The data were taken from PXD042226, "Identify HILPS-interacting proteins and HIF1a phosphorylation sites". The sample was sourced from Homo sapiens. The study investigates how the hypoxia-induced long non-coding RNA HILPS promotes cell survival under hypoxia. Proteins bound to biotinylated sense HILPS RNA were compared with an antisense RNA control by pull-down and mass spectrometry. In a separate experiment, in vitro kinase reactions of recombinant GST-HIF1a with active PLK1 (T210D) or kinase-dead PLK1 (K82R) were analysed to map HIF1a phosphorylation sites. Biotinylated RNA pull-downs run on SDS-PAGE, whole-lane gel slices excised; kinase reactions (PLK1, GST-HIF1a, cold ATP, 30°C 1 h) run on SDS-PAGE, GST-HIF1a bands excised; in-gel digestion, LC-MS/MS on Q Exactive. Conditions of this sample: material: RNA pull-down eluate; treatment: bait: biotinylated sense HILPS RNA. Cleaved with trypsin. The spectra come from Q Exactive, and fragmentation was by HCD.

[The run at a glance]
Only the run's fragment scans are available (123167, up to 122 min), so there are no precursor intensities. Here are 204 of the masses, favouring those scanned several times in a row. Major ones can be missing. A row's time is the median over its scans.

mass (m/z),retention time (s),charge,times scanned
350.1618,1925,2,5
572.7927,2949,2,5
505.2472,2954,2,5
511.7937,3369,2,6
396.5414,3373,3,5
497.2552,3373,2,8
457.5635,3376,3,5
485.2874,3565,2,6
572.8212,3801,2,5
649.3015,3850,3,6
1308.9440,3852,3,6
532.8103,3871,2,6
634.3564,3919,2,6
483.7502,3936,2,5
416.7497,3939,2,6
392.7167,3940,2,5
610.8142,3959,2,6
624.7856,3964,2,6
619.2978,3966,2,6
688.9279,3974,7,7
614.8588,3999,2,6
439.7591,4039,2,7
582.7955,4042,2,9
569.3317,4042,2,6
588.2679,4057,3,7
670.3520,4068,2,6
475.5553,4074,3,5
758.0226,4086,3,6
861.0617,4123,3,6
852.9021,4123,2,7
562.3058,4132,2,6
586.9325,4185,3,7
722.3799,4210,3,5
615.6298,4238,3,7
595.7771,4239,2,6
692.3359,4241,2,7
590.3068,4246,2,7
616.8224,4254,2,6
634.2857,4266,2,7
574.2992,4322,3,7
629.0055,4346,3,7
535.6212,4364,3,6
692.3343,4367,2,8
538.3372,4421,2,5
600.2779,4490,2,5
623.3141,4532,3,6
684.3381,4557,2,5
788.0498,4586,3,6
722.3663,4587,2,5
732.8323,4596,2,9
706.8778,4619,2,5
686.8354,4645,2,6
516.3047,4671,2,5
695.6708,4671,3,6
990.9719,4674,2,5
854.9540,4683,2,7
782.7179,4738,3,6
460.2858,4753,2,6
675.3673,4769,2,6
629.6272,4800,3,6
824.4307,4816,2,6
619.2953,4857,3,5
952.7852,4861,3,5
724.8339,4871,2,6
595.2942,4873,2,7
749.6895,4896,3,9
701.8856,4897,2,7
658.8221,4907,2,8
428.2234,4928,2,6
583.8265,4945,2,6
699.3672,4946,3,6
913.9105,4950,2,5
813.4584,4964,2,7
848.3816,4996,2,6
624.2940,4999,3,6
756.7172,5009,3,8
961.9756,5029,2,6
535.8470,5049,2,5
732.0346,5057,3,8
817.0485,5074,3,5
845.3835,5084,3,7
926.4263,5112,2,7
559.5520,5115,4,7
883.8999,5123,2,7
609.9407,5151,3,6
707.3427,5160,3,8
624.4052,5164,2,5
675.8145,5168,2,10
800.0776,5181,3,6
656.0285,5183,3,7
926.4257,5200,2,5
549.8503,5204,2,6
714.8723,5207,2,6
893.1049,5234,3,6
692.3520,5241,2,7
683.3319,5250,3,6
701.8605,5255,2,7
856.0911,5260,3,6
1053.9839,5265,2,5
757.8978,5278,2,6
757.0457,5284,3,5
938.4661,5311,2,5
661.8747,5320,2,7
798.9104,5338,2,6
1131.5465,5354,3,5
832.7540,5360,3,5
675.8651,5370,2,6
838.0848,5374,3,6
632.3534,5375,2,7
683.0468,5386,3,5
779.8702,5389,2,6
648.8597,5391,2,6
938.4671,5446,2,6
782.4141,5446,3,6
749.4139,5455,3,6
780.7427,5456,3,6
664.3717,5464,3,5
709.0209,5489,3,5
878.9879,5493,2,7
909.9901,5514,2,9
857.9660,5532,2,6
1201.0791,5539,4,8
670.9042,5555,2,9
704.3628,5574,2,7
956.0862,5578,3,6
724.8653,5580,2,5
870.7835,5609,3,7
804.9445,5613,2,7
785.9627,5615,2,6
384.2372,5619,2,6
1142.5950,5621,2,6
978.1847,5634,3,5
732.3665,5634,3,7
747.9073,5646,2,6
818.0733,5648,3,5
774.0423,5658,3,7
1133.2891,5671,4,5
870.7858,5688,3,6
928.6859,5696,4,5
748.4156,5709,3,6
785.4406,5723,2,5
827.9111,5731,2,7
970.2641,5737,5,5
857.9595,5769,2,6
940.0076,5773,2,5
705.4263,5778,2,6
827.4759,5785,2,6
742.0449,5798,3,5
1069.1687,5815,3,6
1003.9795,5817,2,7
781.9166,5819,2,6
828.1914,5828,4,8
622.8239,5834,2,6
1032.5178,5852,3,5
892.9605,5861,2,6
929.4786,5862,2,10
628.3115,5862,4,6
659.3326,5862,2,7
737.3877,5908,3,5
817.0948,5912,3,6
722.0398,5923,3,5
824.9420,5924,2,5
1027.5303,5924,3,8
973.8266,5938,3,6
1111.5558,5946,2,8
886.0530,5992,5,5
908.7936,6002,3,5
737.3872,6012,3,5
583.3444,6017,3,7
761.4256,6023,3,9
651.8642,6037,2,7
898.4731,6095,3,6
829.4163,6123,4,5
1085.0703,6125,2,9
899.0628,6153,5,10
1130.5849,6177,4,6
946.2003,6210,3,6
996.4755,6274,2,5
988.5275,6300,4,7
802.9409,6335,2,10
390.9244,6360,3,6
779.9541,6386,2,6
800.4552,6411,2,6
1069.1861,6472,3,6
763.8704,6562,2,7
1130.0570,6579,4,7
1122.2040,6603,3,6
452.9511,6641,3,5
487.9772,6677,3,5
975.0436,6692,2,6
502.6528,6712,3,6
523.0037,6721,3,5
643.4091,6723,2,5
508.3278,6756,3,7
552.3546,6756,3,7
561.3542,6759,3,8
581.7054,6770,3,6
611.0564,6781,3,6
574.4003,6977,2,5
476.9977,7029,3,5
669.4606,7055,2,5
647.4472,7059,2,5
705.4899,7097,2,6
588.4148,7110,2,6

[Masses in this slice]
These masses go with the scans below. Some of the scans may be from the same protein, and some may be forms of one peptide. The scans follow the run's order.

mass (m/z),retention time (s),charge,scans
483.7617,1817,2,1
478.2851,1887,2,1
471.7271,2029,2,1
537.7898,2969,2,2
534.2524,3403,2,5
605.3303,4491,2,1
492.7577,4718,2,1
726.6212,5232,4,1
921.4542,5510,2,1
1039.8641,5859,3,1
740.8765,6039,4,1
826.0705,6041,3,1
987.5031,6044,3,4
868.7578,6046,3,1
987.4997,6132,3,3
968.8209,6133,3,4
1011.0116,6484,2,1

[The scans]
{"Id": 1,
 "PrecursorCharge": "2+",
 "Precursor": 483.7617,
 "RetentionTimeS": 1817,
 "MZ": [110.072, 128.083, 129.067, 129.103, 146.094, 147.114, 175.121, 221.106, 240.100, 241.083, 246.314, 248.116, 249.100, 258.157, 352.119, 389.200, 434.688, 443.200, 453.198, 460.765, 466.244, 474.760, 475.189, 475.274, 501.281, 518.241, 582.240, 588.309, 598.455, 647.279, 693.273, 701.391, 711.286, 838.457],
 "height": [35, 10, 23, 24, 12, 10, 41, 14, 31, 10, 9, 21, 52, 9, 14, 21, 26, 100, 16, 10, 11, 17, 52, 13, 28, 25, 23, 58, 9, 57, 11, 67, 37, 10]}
Fragment annotation: 110.072 is imm. H; 175.121 is y1; 248.116 is b2-H2O; 249.100 is b2-NH3; 466.244 is b4; 474.760 is precursor-H2O++; 501.281 is y4; 588.309 is y5; 701.391 is y6; 838.457 is y7
Best candidate: QHISPTQR [very high]
From: Acetyl-CoA carboxylase 1 (ACACA, Q13085)

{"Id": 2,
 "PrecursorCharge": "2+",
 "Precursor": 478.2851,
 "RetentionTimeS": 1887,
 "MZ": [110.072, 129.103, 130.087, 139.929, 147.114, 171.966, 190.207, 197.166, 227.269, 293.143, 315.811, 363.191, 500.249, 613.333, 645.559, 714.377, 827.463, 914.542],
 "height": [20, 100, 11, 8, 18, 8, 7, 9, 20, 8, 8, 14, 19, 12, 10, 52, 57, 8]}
Fragment annotation: 110.072 is imm. H; 129.103 is y1-H2O; 130.087 is y1-NH3; 147.114 is y1; 363.191 is y3; 500.249 is y4; 613.333 is y5; 714.377 is y6; 827.463 is y7
Best candidate: KLTIHSEK [very high]
From: Protein aurora borealis (BORA, Q6PGQ7)

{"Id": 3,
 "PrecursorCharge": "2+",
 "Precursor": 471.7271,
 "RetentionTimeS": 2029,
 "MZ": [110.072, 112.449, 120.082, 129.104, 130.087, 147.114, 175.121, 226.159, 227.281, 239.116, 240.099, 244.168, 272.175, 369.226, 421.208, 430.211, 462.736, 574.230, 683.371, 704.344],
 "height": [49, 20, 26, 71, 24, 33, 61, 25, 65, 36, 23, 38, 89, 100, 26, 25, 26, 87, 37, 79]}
Fragment annotation: 110.072 is imm. H; 175.121 is y1; 239.116 is b2; 272.175 is y2; 369.226 is y3; 421.208 is y6++; 574.230 is b4; 704.344 is y5
Best candidate: THYD(cam)PPR [moderate]
From: Heterogeneous nuclear ribonucleoprotein H (HNRNPH1, P31943) (or a close relative), if the peptide is right

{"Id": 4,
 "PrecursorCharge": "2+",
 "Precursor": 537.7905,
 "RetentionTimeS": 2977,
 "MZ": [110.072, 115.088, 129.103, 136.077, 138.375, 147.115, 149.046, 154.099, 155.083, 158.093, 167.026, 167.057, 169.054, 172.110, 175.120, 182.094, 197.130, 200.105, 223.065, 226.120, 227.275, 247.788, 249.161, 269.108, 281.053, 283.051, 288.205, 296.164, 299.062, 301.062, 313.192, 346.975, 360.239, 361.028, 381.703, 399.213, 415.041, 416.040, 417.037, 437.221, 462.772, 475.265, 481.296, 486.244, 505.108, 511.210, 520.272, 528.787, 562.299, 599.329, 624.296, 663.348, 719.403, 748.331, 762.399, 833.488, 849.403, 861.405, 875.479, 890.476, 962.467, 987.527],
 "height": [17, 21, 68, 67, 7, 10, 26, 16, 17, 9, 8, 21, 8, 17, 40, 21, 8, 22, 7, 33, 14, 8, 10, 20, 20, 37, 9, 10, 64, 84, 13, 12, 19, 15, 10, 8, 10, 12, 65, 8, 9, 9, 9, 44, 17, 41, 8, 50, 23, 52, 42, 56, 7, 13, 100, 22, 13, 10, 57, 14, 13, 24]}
Fragment annotation: 110.072 is imm. H; 136.077 is imm. Y; 158.093 is y1-NH3; 172.110 is a2; 175.120 is y1; 182.094 is b2-H2O; 200.105 is b2; 296.164 is b3-NH3; 313.192 is b3; 381.703 is y6++; 399.213 is y3; 486.244 is y4; 528.787 is precursor-H2O++; 599.329 is y5; 762.399 is y6; 875.479 is y7
Best candidate: QALYLSHSR [very high]
From: Protein aurora borealis (BORA, Q6PGQ7)

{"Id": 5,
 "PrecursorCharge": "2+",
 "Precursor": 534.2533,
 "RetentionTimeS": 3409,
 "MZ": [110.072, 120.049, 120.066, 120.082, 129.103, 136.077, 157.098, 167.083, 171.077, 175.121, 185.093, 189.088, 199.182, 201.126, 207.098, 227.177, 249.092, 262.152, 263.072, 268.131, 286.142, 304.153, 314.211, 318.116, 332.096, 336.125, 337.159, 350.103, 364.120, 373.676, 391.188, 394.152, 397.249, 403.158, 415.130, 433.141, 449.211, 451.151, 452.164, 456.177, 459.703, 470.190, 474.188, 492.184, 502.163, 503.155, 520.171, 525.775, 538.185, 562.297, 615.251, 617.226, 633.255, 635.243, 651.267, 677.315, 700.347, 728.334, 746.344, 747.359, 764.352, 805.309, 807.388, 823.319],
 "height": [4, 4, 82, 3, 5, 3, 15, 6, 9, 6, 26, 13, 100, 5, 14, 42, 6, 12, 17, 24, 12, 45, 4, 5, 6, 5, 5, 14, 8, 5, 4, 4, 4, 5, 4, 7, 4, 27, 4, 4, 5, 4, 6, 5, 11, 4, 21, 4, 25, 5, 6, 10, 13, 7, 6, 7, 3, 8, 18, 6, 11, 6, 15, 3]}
Fragment annotation: 120.066 is y1; 157.098 is internal SP-CO; 167.083 is internal SP-H2O; 185.093 is internal SP; 189.088 is y2-H2O; 199.182 is a2; 201.126 is internal LS; 207.098 is y2; 227.177 is b2; 249.092 is internal TM(ox); 263.072 is internal M(ox)D; 286.142 is y3-H2O; 304.153 is y3; 314.211 is b3; 318.116 is internal STM(ox)-H2O; 332.096 is internal M(ox)DS-H2O; 336.125 is internal STM(ox); 350.103 is internal M(ox)DS; 364.120 is internal TM(ox)D; 391.188 is y4; 397.249 is b4-H2O; 449.211 is internal LSTM(ox); 451.151 is internal STM(ox)D; 562.297 is b5; 635.243 is y6-H2O; 677.315 is b6; 746.344 is b7-H2O; 764.352 is b7; 823.319 is y8-H2O
Best candidate: ILSTM(ox)DSPST [very high]
From: Acetyl-CoA carboxylase 1 (ACACA, Q13085)

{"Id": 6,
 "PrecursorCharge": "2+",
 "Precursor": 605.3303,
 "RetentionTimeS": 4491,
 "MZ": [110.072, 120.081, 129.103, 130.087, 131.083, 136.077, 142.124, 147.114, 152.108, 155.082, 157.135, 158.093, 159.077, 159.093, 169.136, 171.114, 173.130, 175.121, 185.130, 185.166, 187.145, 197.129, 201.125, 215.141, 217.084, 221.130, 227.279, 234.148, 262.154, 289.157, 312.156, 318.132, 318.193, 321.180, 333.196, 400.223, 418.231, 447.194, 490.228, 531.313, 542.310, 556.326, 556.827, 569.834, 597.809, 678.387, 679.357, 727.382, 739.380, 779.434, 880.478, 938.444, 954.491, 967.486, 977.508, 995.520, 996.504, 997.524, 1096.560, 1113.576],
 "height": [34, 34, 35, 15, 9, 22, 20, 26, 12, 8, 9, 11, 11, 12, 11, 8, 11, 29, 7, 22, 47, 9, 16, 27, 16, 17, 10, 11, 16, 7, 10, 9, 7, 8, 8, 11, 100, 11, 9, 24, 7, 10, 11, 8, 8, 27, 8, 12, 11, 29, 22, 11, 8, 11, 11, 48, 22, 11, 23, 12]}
Fragment annotation: 120.081 is imm. F; 129.103 is y1-H2O; 130.087 is y1-NH3; 147.114 is y1; 187.145 is a2; 197.129 is b2-H2O; 215.141 is b2; 217.084 is internal TD; 234.148 is y2; 312.156 is b3-H2O; 318.132 is internal TDT; 321.180 is y3; 400.223 is y4-H2O; 418.231 is y4; 531.313 is y5; 678.387 is y6; 779.434 is y7; 880.478 is y8; 977.508 is y9-H2O; 995.520 is y9; 1096.560 is y10
Best candidate: LTDTTFLPSSK [high]
From: WD repeat and coiled-coil-containing protein (WDCP, Q9H6R7)

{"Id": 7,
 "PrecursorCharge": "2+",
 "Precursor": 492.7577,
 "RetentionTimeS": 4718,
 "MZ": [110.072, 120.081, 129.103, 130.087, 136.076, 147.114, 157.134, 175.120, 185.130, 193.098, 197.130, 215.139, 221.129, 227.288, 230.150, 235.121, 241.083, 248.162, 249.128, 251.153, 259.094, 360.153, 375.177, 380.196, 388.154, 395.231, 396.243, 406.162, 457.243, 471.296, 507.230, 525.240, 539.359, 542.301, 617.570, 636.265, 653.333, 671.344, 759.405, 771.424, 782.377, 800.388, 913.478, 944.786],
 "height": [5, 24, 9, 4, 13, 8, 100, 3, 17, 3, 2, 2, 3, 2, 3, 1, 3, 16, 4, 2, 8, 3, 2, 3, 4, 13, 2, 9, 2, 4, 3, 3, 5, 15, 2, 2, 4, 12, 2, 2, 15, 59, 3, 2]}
Fragment annotation: 120.081 is imm. F; 129.103 is y1-H2O; 130.087 is y1-NH3; 147.114 is y1; 157.134 is a2; 185.130 is b2; 230.150 is y2-H2O; 241.083 is internal EE-H2O; 248.162 is y2; 259.094 is internal EE; 388.154 is internal EEF-H2O; 395.231 is y3; 406.162 is internal EEF; 457.243 is y7++; 525.240 is internal EFFT; 542.301 is y4; 653.333 is y5-H2O; 671.344 is y5; 782.377 is y6-H2O; 800.388 is y6; 913.478 is y7
Best candidate: AIEEFFTK [very high]
From: Protein aurora borealis (BORA, Q6PGQ7)

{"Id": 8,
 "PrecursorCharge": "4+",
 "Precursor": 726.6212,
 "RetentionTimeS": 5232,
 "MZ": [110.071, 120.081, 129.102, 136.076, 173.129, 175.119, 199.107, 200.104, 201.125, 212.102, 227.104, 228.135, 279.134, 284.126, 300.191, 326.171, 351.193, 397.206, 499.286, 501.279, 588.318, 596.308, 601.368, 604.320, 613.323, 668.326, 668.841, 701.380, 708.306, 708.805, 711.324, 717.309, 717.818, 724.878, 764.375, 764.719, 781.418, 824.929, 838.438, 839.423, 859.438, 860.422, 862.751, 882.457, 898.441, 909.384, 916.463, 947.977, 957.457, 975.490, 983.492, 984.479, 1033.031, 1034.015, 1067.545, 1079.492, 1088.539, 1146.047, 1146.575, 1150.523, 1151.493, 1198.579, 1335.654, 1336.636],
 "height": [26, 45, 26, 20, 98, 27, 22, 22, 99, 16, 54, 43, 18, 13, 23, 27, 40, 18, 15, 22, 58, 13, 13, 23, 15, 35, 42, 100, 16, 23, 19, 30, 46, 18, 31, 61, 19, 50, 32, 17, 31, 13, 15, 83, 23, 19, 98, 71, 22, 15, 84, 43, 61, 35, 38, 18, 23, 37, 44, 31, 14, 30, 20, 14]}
Against scan 1, this peptide measures about 1936.95 Da heavier. Recurring here: that scan's y1, y4, y5 and y7.
Fragment annotation: 110.071 is imm. H; 173.129 is a2; 175.119 is y1; 199.107 is internal PT; 200.104 is internal QA; 201.125 is b2; 212.102 is internal NP; 227.104 is internal PE; 228.135 is internal VQ; 300.191 is b3; 326.171 is internal PEV; 397.206 is internal PEVA; 499.286 is b5; 501.279 is y4; 588.318 is y5; 596.308 is b6-NH3; 613.323 is b6; 668.326 is y11++; 724.878 is y12++; 764.375 is y20+++; 781.418 is y13++; 824.929 is y14++; 838.438 is y7; 839.423 is b8; 882.457 is y15++; 947.977 is y16++; 983.492 is y17++; 1033.031 is y18++; 1067.545 is y9; 1088.539 is y19-H2O++; 1146.047 is y20++; 1198.579 is y10; 1335.654 is y11
Best candidate: SLVQANPEVAMDSIIHMTQHISPTQR [very high]
From: Acetyl-CoA carboxylase 1 (ACACA, Q13085)

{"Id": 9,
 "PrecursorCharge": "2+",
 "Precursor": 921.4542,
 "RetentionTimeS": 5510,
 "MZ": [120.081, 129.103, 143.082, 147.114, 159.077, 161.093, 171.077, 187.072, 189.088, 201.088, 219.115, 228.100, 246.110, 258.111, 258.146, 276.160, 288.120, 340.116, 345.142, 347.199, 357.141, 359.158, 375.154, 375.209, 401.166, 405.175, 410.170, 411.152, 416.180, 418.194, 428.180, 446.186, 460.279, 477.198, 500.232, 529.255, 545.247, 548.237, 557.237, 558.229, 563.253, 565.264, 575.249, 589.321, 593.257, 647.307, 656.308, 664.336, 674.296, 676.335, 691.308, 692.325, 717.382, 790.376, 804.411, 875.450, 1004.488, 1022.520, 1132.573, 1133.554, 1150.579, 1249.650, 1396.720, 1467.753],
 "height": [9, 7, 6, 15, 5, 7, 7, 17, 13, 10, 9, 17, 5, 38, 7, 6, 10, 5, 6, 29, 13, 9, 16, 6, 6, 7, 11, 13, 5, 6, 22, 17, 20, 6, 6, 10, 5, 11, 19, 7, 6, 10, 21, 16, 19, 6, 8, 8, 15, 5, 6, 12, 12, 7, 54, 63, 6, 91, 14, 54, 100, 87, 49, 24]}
Fragment annotation: 120.081 is imm. F; 129.103 is y1-H2O; 147.114 is y1; 159.077 is internal TG; 161.093 is a2; 171.077 is b2-H2O; 187.072 is internal GE; 189.088 is b2; 201.088 is internal EA; 219.115 is internal AF; 228.100 is b3-H2O; 246.110 is b3; 258.111 is internal QE; 258.146 is y2-H2O; 276.160 is y2; 288.120 is internal TGE; 345.142 is internal SQE; 357.141 is b4-H2O; 359.158 is internal TGEA; 375.154 is b4; 416.180 is internal ASQE; 418.194 is a5; 428.180 is b5-H2O; 446.186 is b5; 460.279 is y4; 565.264 is a6; 575.249 is b6-H2O; 589.321 is y5; 593.257 is b6; 664.336 is a7; 692.325 is b7; 717.382 is y6; 804.411 is y7; 875.450 is y8; 1022.520 is y9; 1132.573 is y10-H2O; 1133.554 is y10-NH3; 1150.579 is y10; 1249.650 is y11; 1396.720 is y12; 1467.753 is y13
Best candidate: STGEAFVQFASQEIAEK [very high]
From: Heterogeneous nuclear ribonucleoprotein H (HNRNPH1, P31943) (or a close relative)

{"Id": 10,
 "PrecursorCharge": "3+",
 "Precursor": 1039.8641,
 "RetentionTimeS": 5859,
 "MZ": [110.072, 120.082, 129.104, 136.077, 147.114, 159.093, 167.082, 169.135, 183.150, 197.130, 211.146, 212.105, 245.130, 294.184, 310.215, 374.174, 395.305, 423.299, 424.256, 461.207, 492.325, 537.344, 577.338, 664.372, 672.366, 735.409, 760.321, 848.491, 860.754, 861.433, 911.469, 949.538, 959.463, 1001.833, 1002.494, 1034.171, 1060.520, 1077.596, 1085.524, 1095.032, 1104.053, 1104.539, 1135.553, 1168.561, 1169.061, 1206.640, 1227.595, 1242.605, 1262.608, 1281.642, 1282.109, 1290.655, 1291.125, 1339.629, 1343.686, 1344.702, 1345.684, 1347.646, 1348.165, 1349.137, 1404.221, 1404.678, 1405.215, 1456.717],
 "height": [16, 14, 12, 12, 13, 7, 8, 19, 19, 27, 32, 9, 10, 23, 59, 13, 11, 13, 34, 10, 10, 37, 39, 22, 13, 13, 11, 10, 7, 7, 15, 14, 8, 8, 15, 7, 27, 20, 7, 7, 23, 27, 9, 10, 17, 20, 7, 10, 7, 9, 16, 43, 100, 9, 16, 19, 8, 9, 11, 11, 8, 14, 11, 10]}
Fragment annotation: 110.072 is imm. H; 120.082 is imm. F; 129.104 is y1-H2O; 136.077 is imm. Y; 147.114 is y1; 183.150 is a2; 197.130 is y3++; 211.146 is b2; 212.105 is internal NP; 245.130 is internal PF; 294.184 is y2; 310.215 is b3; 374.174 is internal PFE; 395.305 is a4; 423.299 is b4; 424.256 is internal PVLN; 461.207 is internal PFES; 537.344 is b5; 577.338 is y5; 664.372 is y6; 672.366 is y12++; 735.409 is y7; 848.491 is y8; 911.469 is y16++; 949.538 is y9; 1034.171 is precursor-NH3+++; 1077.596 is y10; 1104.539 is y20++; 1135.553 is b20++; 1169.061 is y21++; 1206.640 is y11; 1227.595 is b22++; 1242.605 is y22++; 1262.608 is b23-NH3++; 1282.109 is y23-H2O++; 1291.125 is y23++; 1339.629 is y24-NH3++; 1343.686 is y12; 1348.165 is y24++; 1404.678 is y25++
Best candidate: IPVLNPFESPSDYSN(deam)LHEQTLASPSVFK [low]; IPVLNPFESPSDYSNLHEQTLASPSVFK picked at isotope +1 [very low]
From: Protein aurora borealis (BORA, Q6PGQ7)

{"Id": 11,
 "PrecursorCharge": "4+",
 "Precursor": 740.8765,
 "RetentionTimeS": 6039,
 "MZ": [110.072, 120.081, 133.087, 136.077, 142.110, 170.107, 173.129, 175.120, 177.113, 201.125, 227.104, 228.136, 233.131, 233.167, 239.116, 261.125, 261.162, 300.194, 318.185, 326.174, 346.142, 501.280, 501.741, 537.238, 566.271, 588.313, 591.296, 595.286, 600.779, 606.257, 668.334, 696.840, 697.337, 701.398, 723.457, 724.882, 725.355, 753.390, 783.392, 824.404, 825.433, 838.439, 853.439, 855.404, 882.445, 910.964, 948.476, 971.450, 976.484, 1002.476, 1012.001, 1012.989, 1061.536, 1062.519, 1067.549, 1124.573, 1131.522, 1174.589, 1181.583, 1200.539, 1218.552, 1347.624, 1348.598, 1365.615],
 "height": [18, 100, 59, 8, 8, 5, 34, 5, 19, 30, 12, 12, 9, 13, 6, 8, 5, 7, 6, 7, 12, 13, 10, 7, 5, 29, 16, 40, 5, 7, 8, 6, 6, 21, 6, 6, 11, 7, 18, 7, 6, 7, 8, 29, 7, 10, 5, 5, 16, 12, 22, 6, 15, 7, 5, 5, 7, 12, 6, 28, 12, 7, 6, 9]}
Fragment annotation: 110.072 is imm. H; 173.129 is a2; 175.120 is y1; 201.125 is b2; 300.194 is b3; 326.174 is internal PEV; 501.280 is y4; 588.313 is y5; 591.296 is y10-NH3++; 696.840 is y11++; 697.337 is y11++ isotope; 701.398 is y6; 753.390 is y12++; 783.392 is y20+++; 853.439 is y14++; 910.964 is y15++; 976.484 is y16++; 1012.001 is y17++; 1061.536 is y18++; 1174.589 is y20++; 1181.583 is y10-NH3
Best candidate: SLVQANPEVAMDSIIH(cam)MTQHISPTQR [low]; SLVQANPEVAMDSIIHMTQH(cam)ISPTQR [very low]; SLVQANPEVAMDSIIHM(cam)TQHISPTQR [very low]
From: Acetyl-CoA carboxylase 1 (ACACA, Q13085), if the peptide is right

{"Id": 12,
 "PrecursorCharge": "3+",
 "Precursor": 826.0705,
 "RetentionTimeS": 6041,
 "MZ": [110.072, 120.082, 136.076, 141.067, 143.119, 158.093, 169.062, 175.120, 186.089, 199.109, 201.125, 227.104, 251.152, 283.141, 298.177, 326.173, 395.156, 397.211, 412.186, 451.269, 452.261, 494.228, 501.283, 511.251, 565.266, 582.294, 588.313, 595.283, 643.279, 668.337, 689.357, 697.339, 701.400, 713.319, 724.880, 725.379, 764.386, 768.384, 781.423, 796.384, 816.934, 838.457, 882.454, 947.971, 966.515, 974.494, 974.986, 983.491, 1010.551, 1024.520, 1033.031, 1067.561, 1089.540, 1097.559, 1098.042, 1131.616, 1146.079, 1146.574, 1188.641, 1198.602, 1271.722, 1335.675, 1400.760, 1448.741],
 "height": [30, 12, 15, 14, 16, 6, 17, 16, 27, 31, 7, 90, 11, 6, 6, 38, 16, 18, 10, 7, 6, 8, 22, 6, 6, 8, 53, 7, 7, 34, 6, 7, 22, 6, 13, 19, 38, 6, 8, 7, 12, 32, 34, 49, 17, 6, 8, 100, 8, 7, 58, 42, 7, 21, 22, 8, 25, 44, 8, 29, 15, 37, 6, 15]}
Against scan 8, the neutral mass is about 427.27 Da lighter. Shared peaks include scan 8's y11++, y12++, y13++, y15++, y16++, y17++, y18++ and y20+++.
Fragment annotation: 110.072 is imm. H; 158.093 is a2; 169.062 is b2-NH3; 175.120 is y1; 186.089 is b2; 199.109 is internal PT; 201.125 is internal SI; 227.104 is internal PE; 251.152 is internal IH; 283.141 is b3; 298.177 is internal ISP; 326.173 is internal PEV; 395.156 is b4-NH3; 397.211 is internal PEVA; 412.186 is b4; 451.269 is internal SIIH; 494.228 is b5-NH3; 501.283 is y4; 511.251 is b5; 565.266 is b6-NH3; 582.294 is b6; 588.313 is y5; 643.279 is internal PEVAMD; 668.337 is y11++; 701.400 is y6; 724.880 is y12++; 725.379 is y12++ isotope; 764.386 is y20+++; 781.423 is y13++; 838.457 is y7; 882.454 is y15++; 947.971 is y16++; 966.515 is y8; 974.494 is y17-H2O++; 974.986 is y17-NH3++; 983.491 is y17++; 1024.520 is y18-NH3++; 1033.031 is y18++; 1067.561 is y9; 1097.559 is y19++; 1146.079 is y20++; 1146.574 is y20++ isotope; 1198.602 is y10; 1335.675 is y11; 1448.741 is y12
Best candidate: ANPEVAMDSIIHMTQHISPTQR [high]
From: Acetyl-CoA carboxylase 1 (ACACA, Q13085)

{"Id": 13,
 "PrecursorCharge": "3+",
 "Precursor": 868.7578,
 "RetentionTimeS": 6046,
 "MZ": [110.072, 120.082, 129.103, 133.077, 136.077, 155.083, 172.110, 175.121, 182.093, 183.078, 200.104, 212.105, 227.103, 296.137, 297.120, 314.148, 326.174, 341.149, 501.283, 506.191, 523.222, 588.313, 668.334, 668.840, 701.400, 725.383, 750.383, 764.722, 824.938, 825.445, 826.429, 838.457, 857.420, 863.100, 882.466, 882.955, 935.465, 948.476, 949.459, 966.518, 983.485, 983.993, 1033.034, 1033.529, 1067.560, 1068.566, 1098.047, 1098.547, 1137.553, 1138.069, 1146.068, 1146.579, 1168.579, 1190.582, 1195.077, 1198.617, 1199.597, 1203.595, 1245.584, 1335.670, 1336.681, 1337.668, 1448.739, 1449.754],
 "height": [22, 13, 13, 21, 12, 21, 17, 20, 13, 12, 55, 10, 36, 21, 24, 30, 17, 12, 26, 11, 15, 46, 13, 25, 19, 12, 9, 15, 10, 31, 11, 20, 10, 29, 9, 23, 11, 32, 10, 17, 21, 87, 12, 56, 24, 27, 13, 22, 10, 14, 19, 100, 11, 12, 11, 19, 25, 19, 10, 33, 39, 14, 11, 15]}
Relative to scan 12, the neutral mass is about 128.06 Da heavier. Recurring here: scan 12's y10, y11, y11++, y12, y15++, y17++, y18++ and y20++. Moved by the same mass: scan 12's b2 to 314.148 (b3 here).
Fragment annotation: 110.072 is imm. H; 172.110 is a2; 175.121 is y1; 182.093 is b2-H2O; 183.078 is b2-NH3; 200.104 is b2; 212.105 is internal NP; 227.103 is internal PE; 296.137 is b3-H2O; 297.120 is b3-NH3; 314.148 is b3; 326.174 is internal PEV; 341.149 is internal NPE; 501.283 is y4; 523.222 is b5-NH3; 588.313 is y5; 668.334 is y11++; 701.400 is y6; 824.938 is y14++; 838.457 is y7; 863.100 is precursor-NH3+++; 882.466 is y15++; 966.518 is y8; 983.485 is y17++; 1033.034 is y18++; 1067.560 is y9; 1068.566 is y9 isotope; 1137.553 is y20-NH3++; 1146.068 is y20++; 1198.617 is y10; 1335.670 is y11; 1336.681 is y11 isotope; 1448.739 is y12; 1449.754 is y12 isotope
Best candidate: QANPEVAMDSIIHMTQHISPTQR [very high]
From: Acetyl-CoA carboxylase 1 (ACACA, Q13085)

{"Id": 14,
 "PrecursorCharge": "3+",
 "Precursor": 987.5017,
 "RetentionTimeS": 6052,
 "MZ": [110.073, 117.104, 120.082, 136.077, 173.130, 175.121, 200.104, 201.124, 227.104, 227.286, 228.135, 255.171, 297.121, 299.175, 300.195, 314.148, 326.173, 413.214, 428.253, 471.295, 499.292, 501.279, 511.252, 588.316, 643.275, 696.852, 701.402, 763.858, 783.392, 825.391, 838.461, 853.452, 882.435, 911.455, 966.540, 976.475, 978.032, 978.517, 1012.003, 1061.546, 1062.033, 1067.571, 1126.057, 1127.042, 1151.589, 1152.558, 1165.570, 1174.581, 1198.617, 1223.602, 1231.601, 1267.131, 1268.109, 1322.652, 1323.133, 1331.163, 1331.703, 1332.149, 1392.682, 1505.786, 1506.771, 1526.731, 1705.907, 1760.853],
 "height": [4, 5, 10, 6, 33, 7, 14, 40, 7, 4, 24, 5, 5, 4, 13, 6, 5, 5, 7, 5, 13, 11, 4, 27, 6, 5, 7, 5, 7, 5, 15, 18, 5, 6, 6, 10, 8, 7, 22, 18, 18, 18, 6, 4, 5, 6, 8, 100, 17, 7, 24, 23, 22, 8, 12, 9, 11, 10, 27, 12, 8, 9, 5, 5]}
Against scan 8, this peptide measures about 57.03 Da heavier. The peaks in common include that scan's b2, b3, b5, y1, y4 and y5. Shifted by that mass, divided by the ion's charge: scan 8's y11 to 1392.682, y11++ to 696.852, y14++ to 853.452, y16++ to 976.475, y17++ to 1012.003.
Fragment annotation: 110.073 is imm. H; 173.130 is a2; 175.121 is y1; 200.104 is internal QA; 201.124 is b2; 227.104 is internal PE; 228.135 is internal VQ; 299.175 is internal VQA; 300.195 is b3; 314.148 is internal QAN; 326.173 is internal PEV; 428.253 is b4; 471.295 is a5; 499.292 is b5; 501.279 is y4; 588.316 is y5; 696.852 is y11++; 701.402 is y6; 838.461 is y7; 853.452 is y14++; 966.540 is y8; 976.475 is y16++; 1012.003 is y17++; 1061.546 is y18++; 1062.033 is b19++; 1067.571 is y9; 1126.057 is y19++; 1165.570 is y20-H2O++; 1174.581 is y20++; 1198.617 is y10; 1231.601 is y21++; 1267.131 is y22++; 1322.652 is y23-NH3++; 1331.163 is y23++; 1392.682 is y11; 1505.786 is y12; 1705.907 is y14
Best candidate: SLVQANPEVAMDSIIH(cam)MTQHISPTQR [high]
From: Acetyl-CoA carboxylase 1 (ACACA, Q13085)

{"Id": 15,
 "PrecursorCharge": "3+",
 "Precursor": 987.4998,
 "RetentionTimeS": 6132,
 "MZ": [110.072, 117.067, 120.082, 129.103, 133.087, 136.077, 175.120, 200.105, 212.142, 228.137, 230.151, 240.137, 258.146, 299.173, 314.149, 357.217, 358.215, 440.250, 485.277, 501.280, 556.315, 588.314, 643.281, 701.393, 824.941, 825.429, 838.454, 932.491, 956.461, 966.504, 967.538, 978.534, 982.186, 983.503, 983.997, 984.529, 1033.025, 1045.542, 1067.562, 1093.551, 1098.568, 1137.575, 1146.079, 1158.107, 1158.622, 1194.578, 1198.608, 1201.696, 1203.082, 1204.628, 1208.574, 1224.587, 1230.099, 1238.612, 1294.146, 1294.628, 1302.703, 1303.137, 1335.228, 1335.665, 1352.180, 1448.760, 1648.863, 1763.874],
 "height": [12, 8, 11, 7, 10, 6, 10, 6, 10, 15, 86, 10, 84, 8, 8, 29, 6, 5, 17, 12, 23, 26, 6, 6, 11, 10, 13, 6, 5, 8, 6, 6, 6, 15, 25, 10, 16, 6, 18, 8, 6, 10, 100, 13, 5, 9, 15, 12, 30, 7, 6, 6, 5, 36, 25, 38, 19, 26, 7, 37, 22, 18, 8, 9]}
The same precursor as scan 14. A modification may sit on another residue here, which would move the fragments between the two sites. Recurring here: that scan's y1, y4, y5, y6, y7, y9 and y10.
Fragment annotation: 110.072 is imm. H; 117.067 is a1; 175.120 is y1; 200.105 is internal QA; 228.137 is internal VQ; 230.151 is a2; 240.137 is b2-H2O; 258.146 is b2; 299.173 is internal VQA; 314.149 is internal QAN; 357.217 is b3; 485.277 is b4; 501.280 is y4; 556.315 is b5; 588.314 is y5; 643.281 is internal PEVAMD; 701.393 is y6; 824.941 is y14++; 838.454 is y7; 966.504 is y8; 983.503 is y17++; 983.997 is y17++ isotope; 1033.025 is y18++; 1067.562 is y9; 1137.575 is y20-NH3++; 1146.079 is y20++; 1194.578 is y21-NH3++; 1198.608 is y10; 1203.082 is y21++; 1230.099 is y22-NH3++; 1238.612 is y22++; 1294.146 is y23-NH3++; 1294.628 is b12-H2O; 1335.665 is y11; 1352.180 is y24++; 1448.760 is y12; 1648.863 is y14; 1763.874 is y15
Best candidate: (cam)-SLVQANPEVAMDSIIHMTQHISPTQR [moderate]
From: Acetyl-CoA carboxylase 1 (ACACA, Q13085), if the peptide is right

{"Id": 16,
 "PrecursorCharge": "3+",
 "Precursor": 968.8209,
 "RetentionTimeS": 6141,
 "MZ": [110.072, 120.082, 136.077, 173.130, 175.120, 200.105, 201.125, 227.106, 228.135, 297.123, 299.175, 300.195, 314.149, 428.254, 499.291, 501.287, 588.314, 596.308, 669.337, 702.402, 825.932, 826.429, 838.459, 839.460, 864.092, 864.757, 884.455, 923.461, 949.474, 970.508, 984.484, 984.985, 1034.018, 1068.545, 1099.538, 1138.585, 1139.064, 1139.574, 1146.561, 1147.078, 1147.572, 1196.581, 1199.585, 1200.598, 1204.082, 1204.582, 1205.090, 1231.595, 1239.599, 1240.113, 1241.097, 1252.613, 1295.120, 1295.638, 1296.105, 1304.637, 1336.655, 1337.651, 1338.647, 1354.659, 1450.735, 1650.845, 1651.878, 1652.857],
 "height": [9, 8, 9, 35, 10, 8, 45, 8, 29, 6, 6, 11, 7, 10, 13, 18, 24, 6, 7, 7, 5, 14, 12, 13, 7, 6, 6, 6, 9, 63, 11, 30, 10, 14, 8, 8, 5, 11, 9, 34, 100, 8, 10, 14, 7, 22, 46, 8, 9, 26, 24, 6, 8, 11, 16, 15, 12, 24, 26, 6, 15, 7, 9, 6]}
Against scan 8, the neutral mass is about 0.99 Da heavier. The peaks in common include that scan's b2, b3, b5, y1, y4 and y5. Shifted by that mass, divided by the ion's charge: that scan's y9 to 1068.545, y10 to 1199.585, y11 to 1336.655, y20++ to 1146.561.
Fragment annotation: 110.072 is imm. H; 173.130 is a2; 175.120 is y1; 201.125 is b2; 299.175 is internal VQA; 300.195 is b3; 314.149 is internal QAN; 428.254 is b4; 499.291 is b5; 501.287 is y4; 588.314 is y5; 596.308 is b6-NH3; 838.459 is y7; 1068.545 is y9; 1146.561 is y20++; 1199.585 is y10; 1200.598 is y10 isotope; 1336.655 is y11
Best candidate: SLVQANPEVAMDSIIHMTQ(deam)HISPTQR [high]
From: Acetyl-CoA carboxylase 1 (ACACA, Q13085)

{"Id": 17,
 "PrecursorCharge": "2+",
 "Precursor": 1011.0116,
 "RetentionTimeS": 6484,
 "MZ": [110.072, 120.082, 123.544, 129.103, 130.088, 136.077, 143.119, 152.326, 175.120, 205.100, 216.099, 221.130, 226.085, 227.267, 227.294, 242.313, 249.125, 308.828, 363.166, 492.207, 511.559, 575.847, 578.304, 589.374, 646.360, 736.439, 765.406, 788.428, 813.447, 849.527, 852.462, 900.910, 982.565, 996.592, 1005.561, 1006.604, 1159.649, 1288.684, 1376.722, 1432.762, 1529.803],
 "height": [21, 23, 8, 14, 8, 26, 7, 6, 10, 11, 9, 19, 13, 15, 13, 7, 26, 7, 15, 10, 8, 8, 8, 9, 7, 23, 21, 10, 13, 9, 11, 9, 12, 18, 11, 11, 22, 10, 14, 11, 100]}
Fragment annotation: 120.082 is imm. F; 136.077 is imm. Y; 175.120 is y1; 221.130 is a2; 249.125 is b2; 363.166 is b3; 492.207 is b4; 589.374 is y5; 736.439 is y6; 765.406 is y13++; 849.527 is y7; 996.592 is y8; 1159.649 is y9; 1288.684 is y10; 1432.762 is y12; 1529.803 is y13
Best candidate: TFNEPGSEYFIFLLSTR [very high]
From: SWI/SNF-related matrix-associated actin-dependent regulator of chromatin subfamily A member 4 (SMARCA4, P51532)

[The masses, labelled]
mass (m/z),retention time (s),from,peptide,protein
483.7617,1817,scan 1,QHISPTQR,ACACA
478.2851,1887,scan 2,KLTIHSEK,BORA
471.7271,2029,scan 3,THYD(cam)PPR (uncertain),"HNRNPH1 (or a close relative), if the peptide is right"
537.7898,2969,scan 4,QALYLSHSR,BORA
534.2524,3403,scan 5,ILSTM(ox)DSPST,ACACA
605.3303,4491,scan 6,LTDTTFLPSSK,WDCP
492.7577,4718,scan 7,AIEEFFTK,BORA
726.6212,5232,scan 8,SLVQANPEVAMDSIIHMTQHISPTQR,ACACA
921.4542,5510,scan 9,STGEAFVQFASQEIAEK,HNRNPH1 (or a close relative)
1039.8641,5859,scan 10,IPVLNPFESPSDYSN(deam)LHEQTLASPSVFK (uncertain),BORA
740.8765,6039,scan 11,SLVQANPEVAMDSIIH(cam)MTQHISPTQR (only a guess),"ACACA, if the peptide is right"
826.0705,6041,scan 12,ANPEVAMDSIIHMTQHISPTQR,ACACA
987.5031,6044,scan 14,SLVQANPEVAMDSIIH(cam)MTQHISPTQR,ACACA
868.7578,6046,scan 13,QANPEVAMDSIIHMTQHISPTQR,ACACA
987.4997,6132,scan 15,(cam)-SLVQANPEVAMDSIIHMTQHISPTQR (uncertain),"ACACA, if the peptide is right"
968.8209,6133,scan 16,SLVQANPEVAMDSIIHMTQ(deam)HISPTQR,ACACA
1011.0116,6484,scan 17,TFNEPGSEYFIFLLSTR,SMARCA4

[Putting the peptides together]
- Scans 1, 5, 8, 12, 13, 14 and 16: 5 peptides of Acetyl-CoA carboxylase 1 (ACACA, Q13085). These scans cover residues 2306-2331 and 2337-2346 of its 2346 residues. Scans 11 and 15 may belong here too.
- Scans 2, 4, 7 and 10: 4 peptides of Protein aurora borealis (BORA, Q6PGQ7). These scans cover residues 19-46, 79-87, 99-106 and 142-149 of its 559 residues.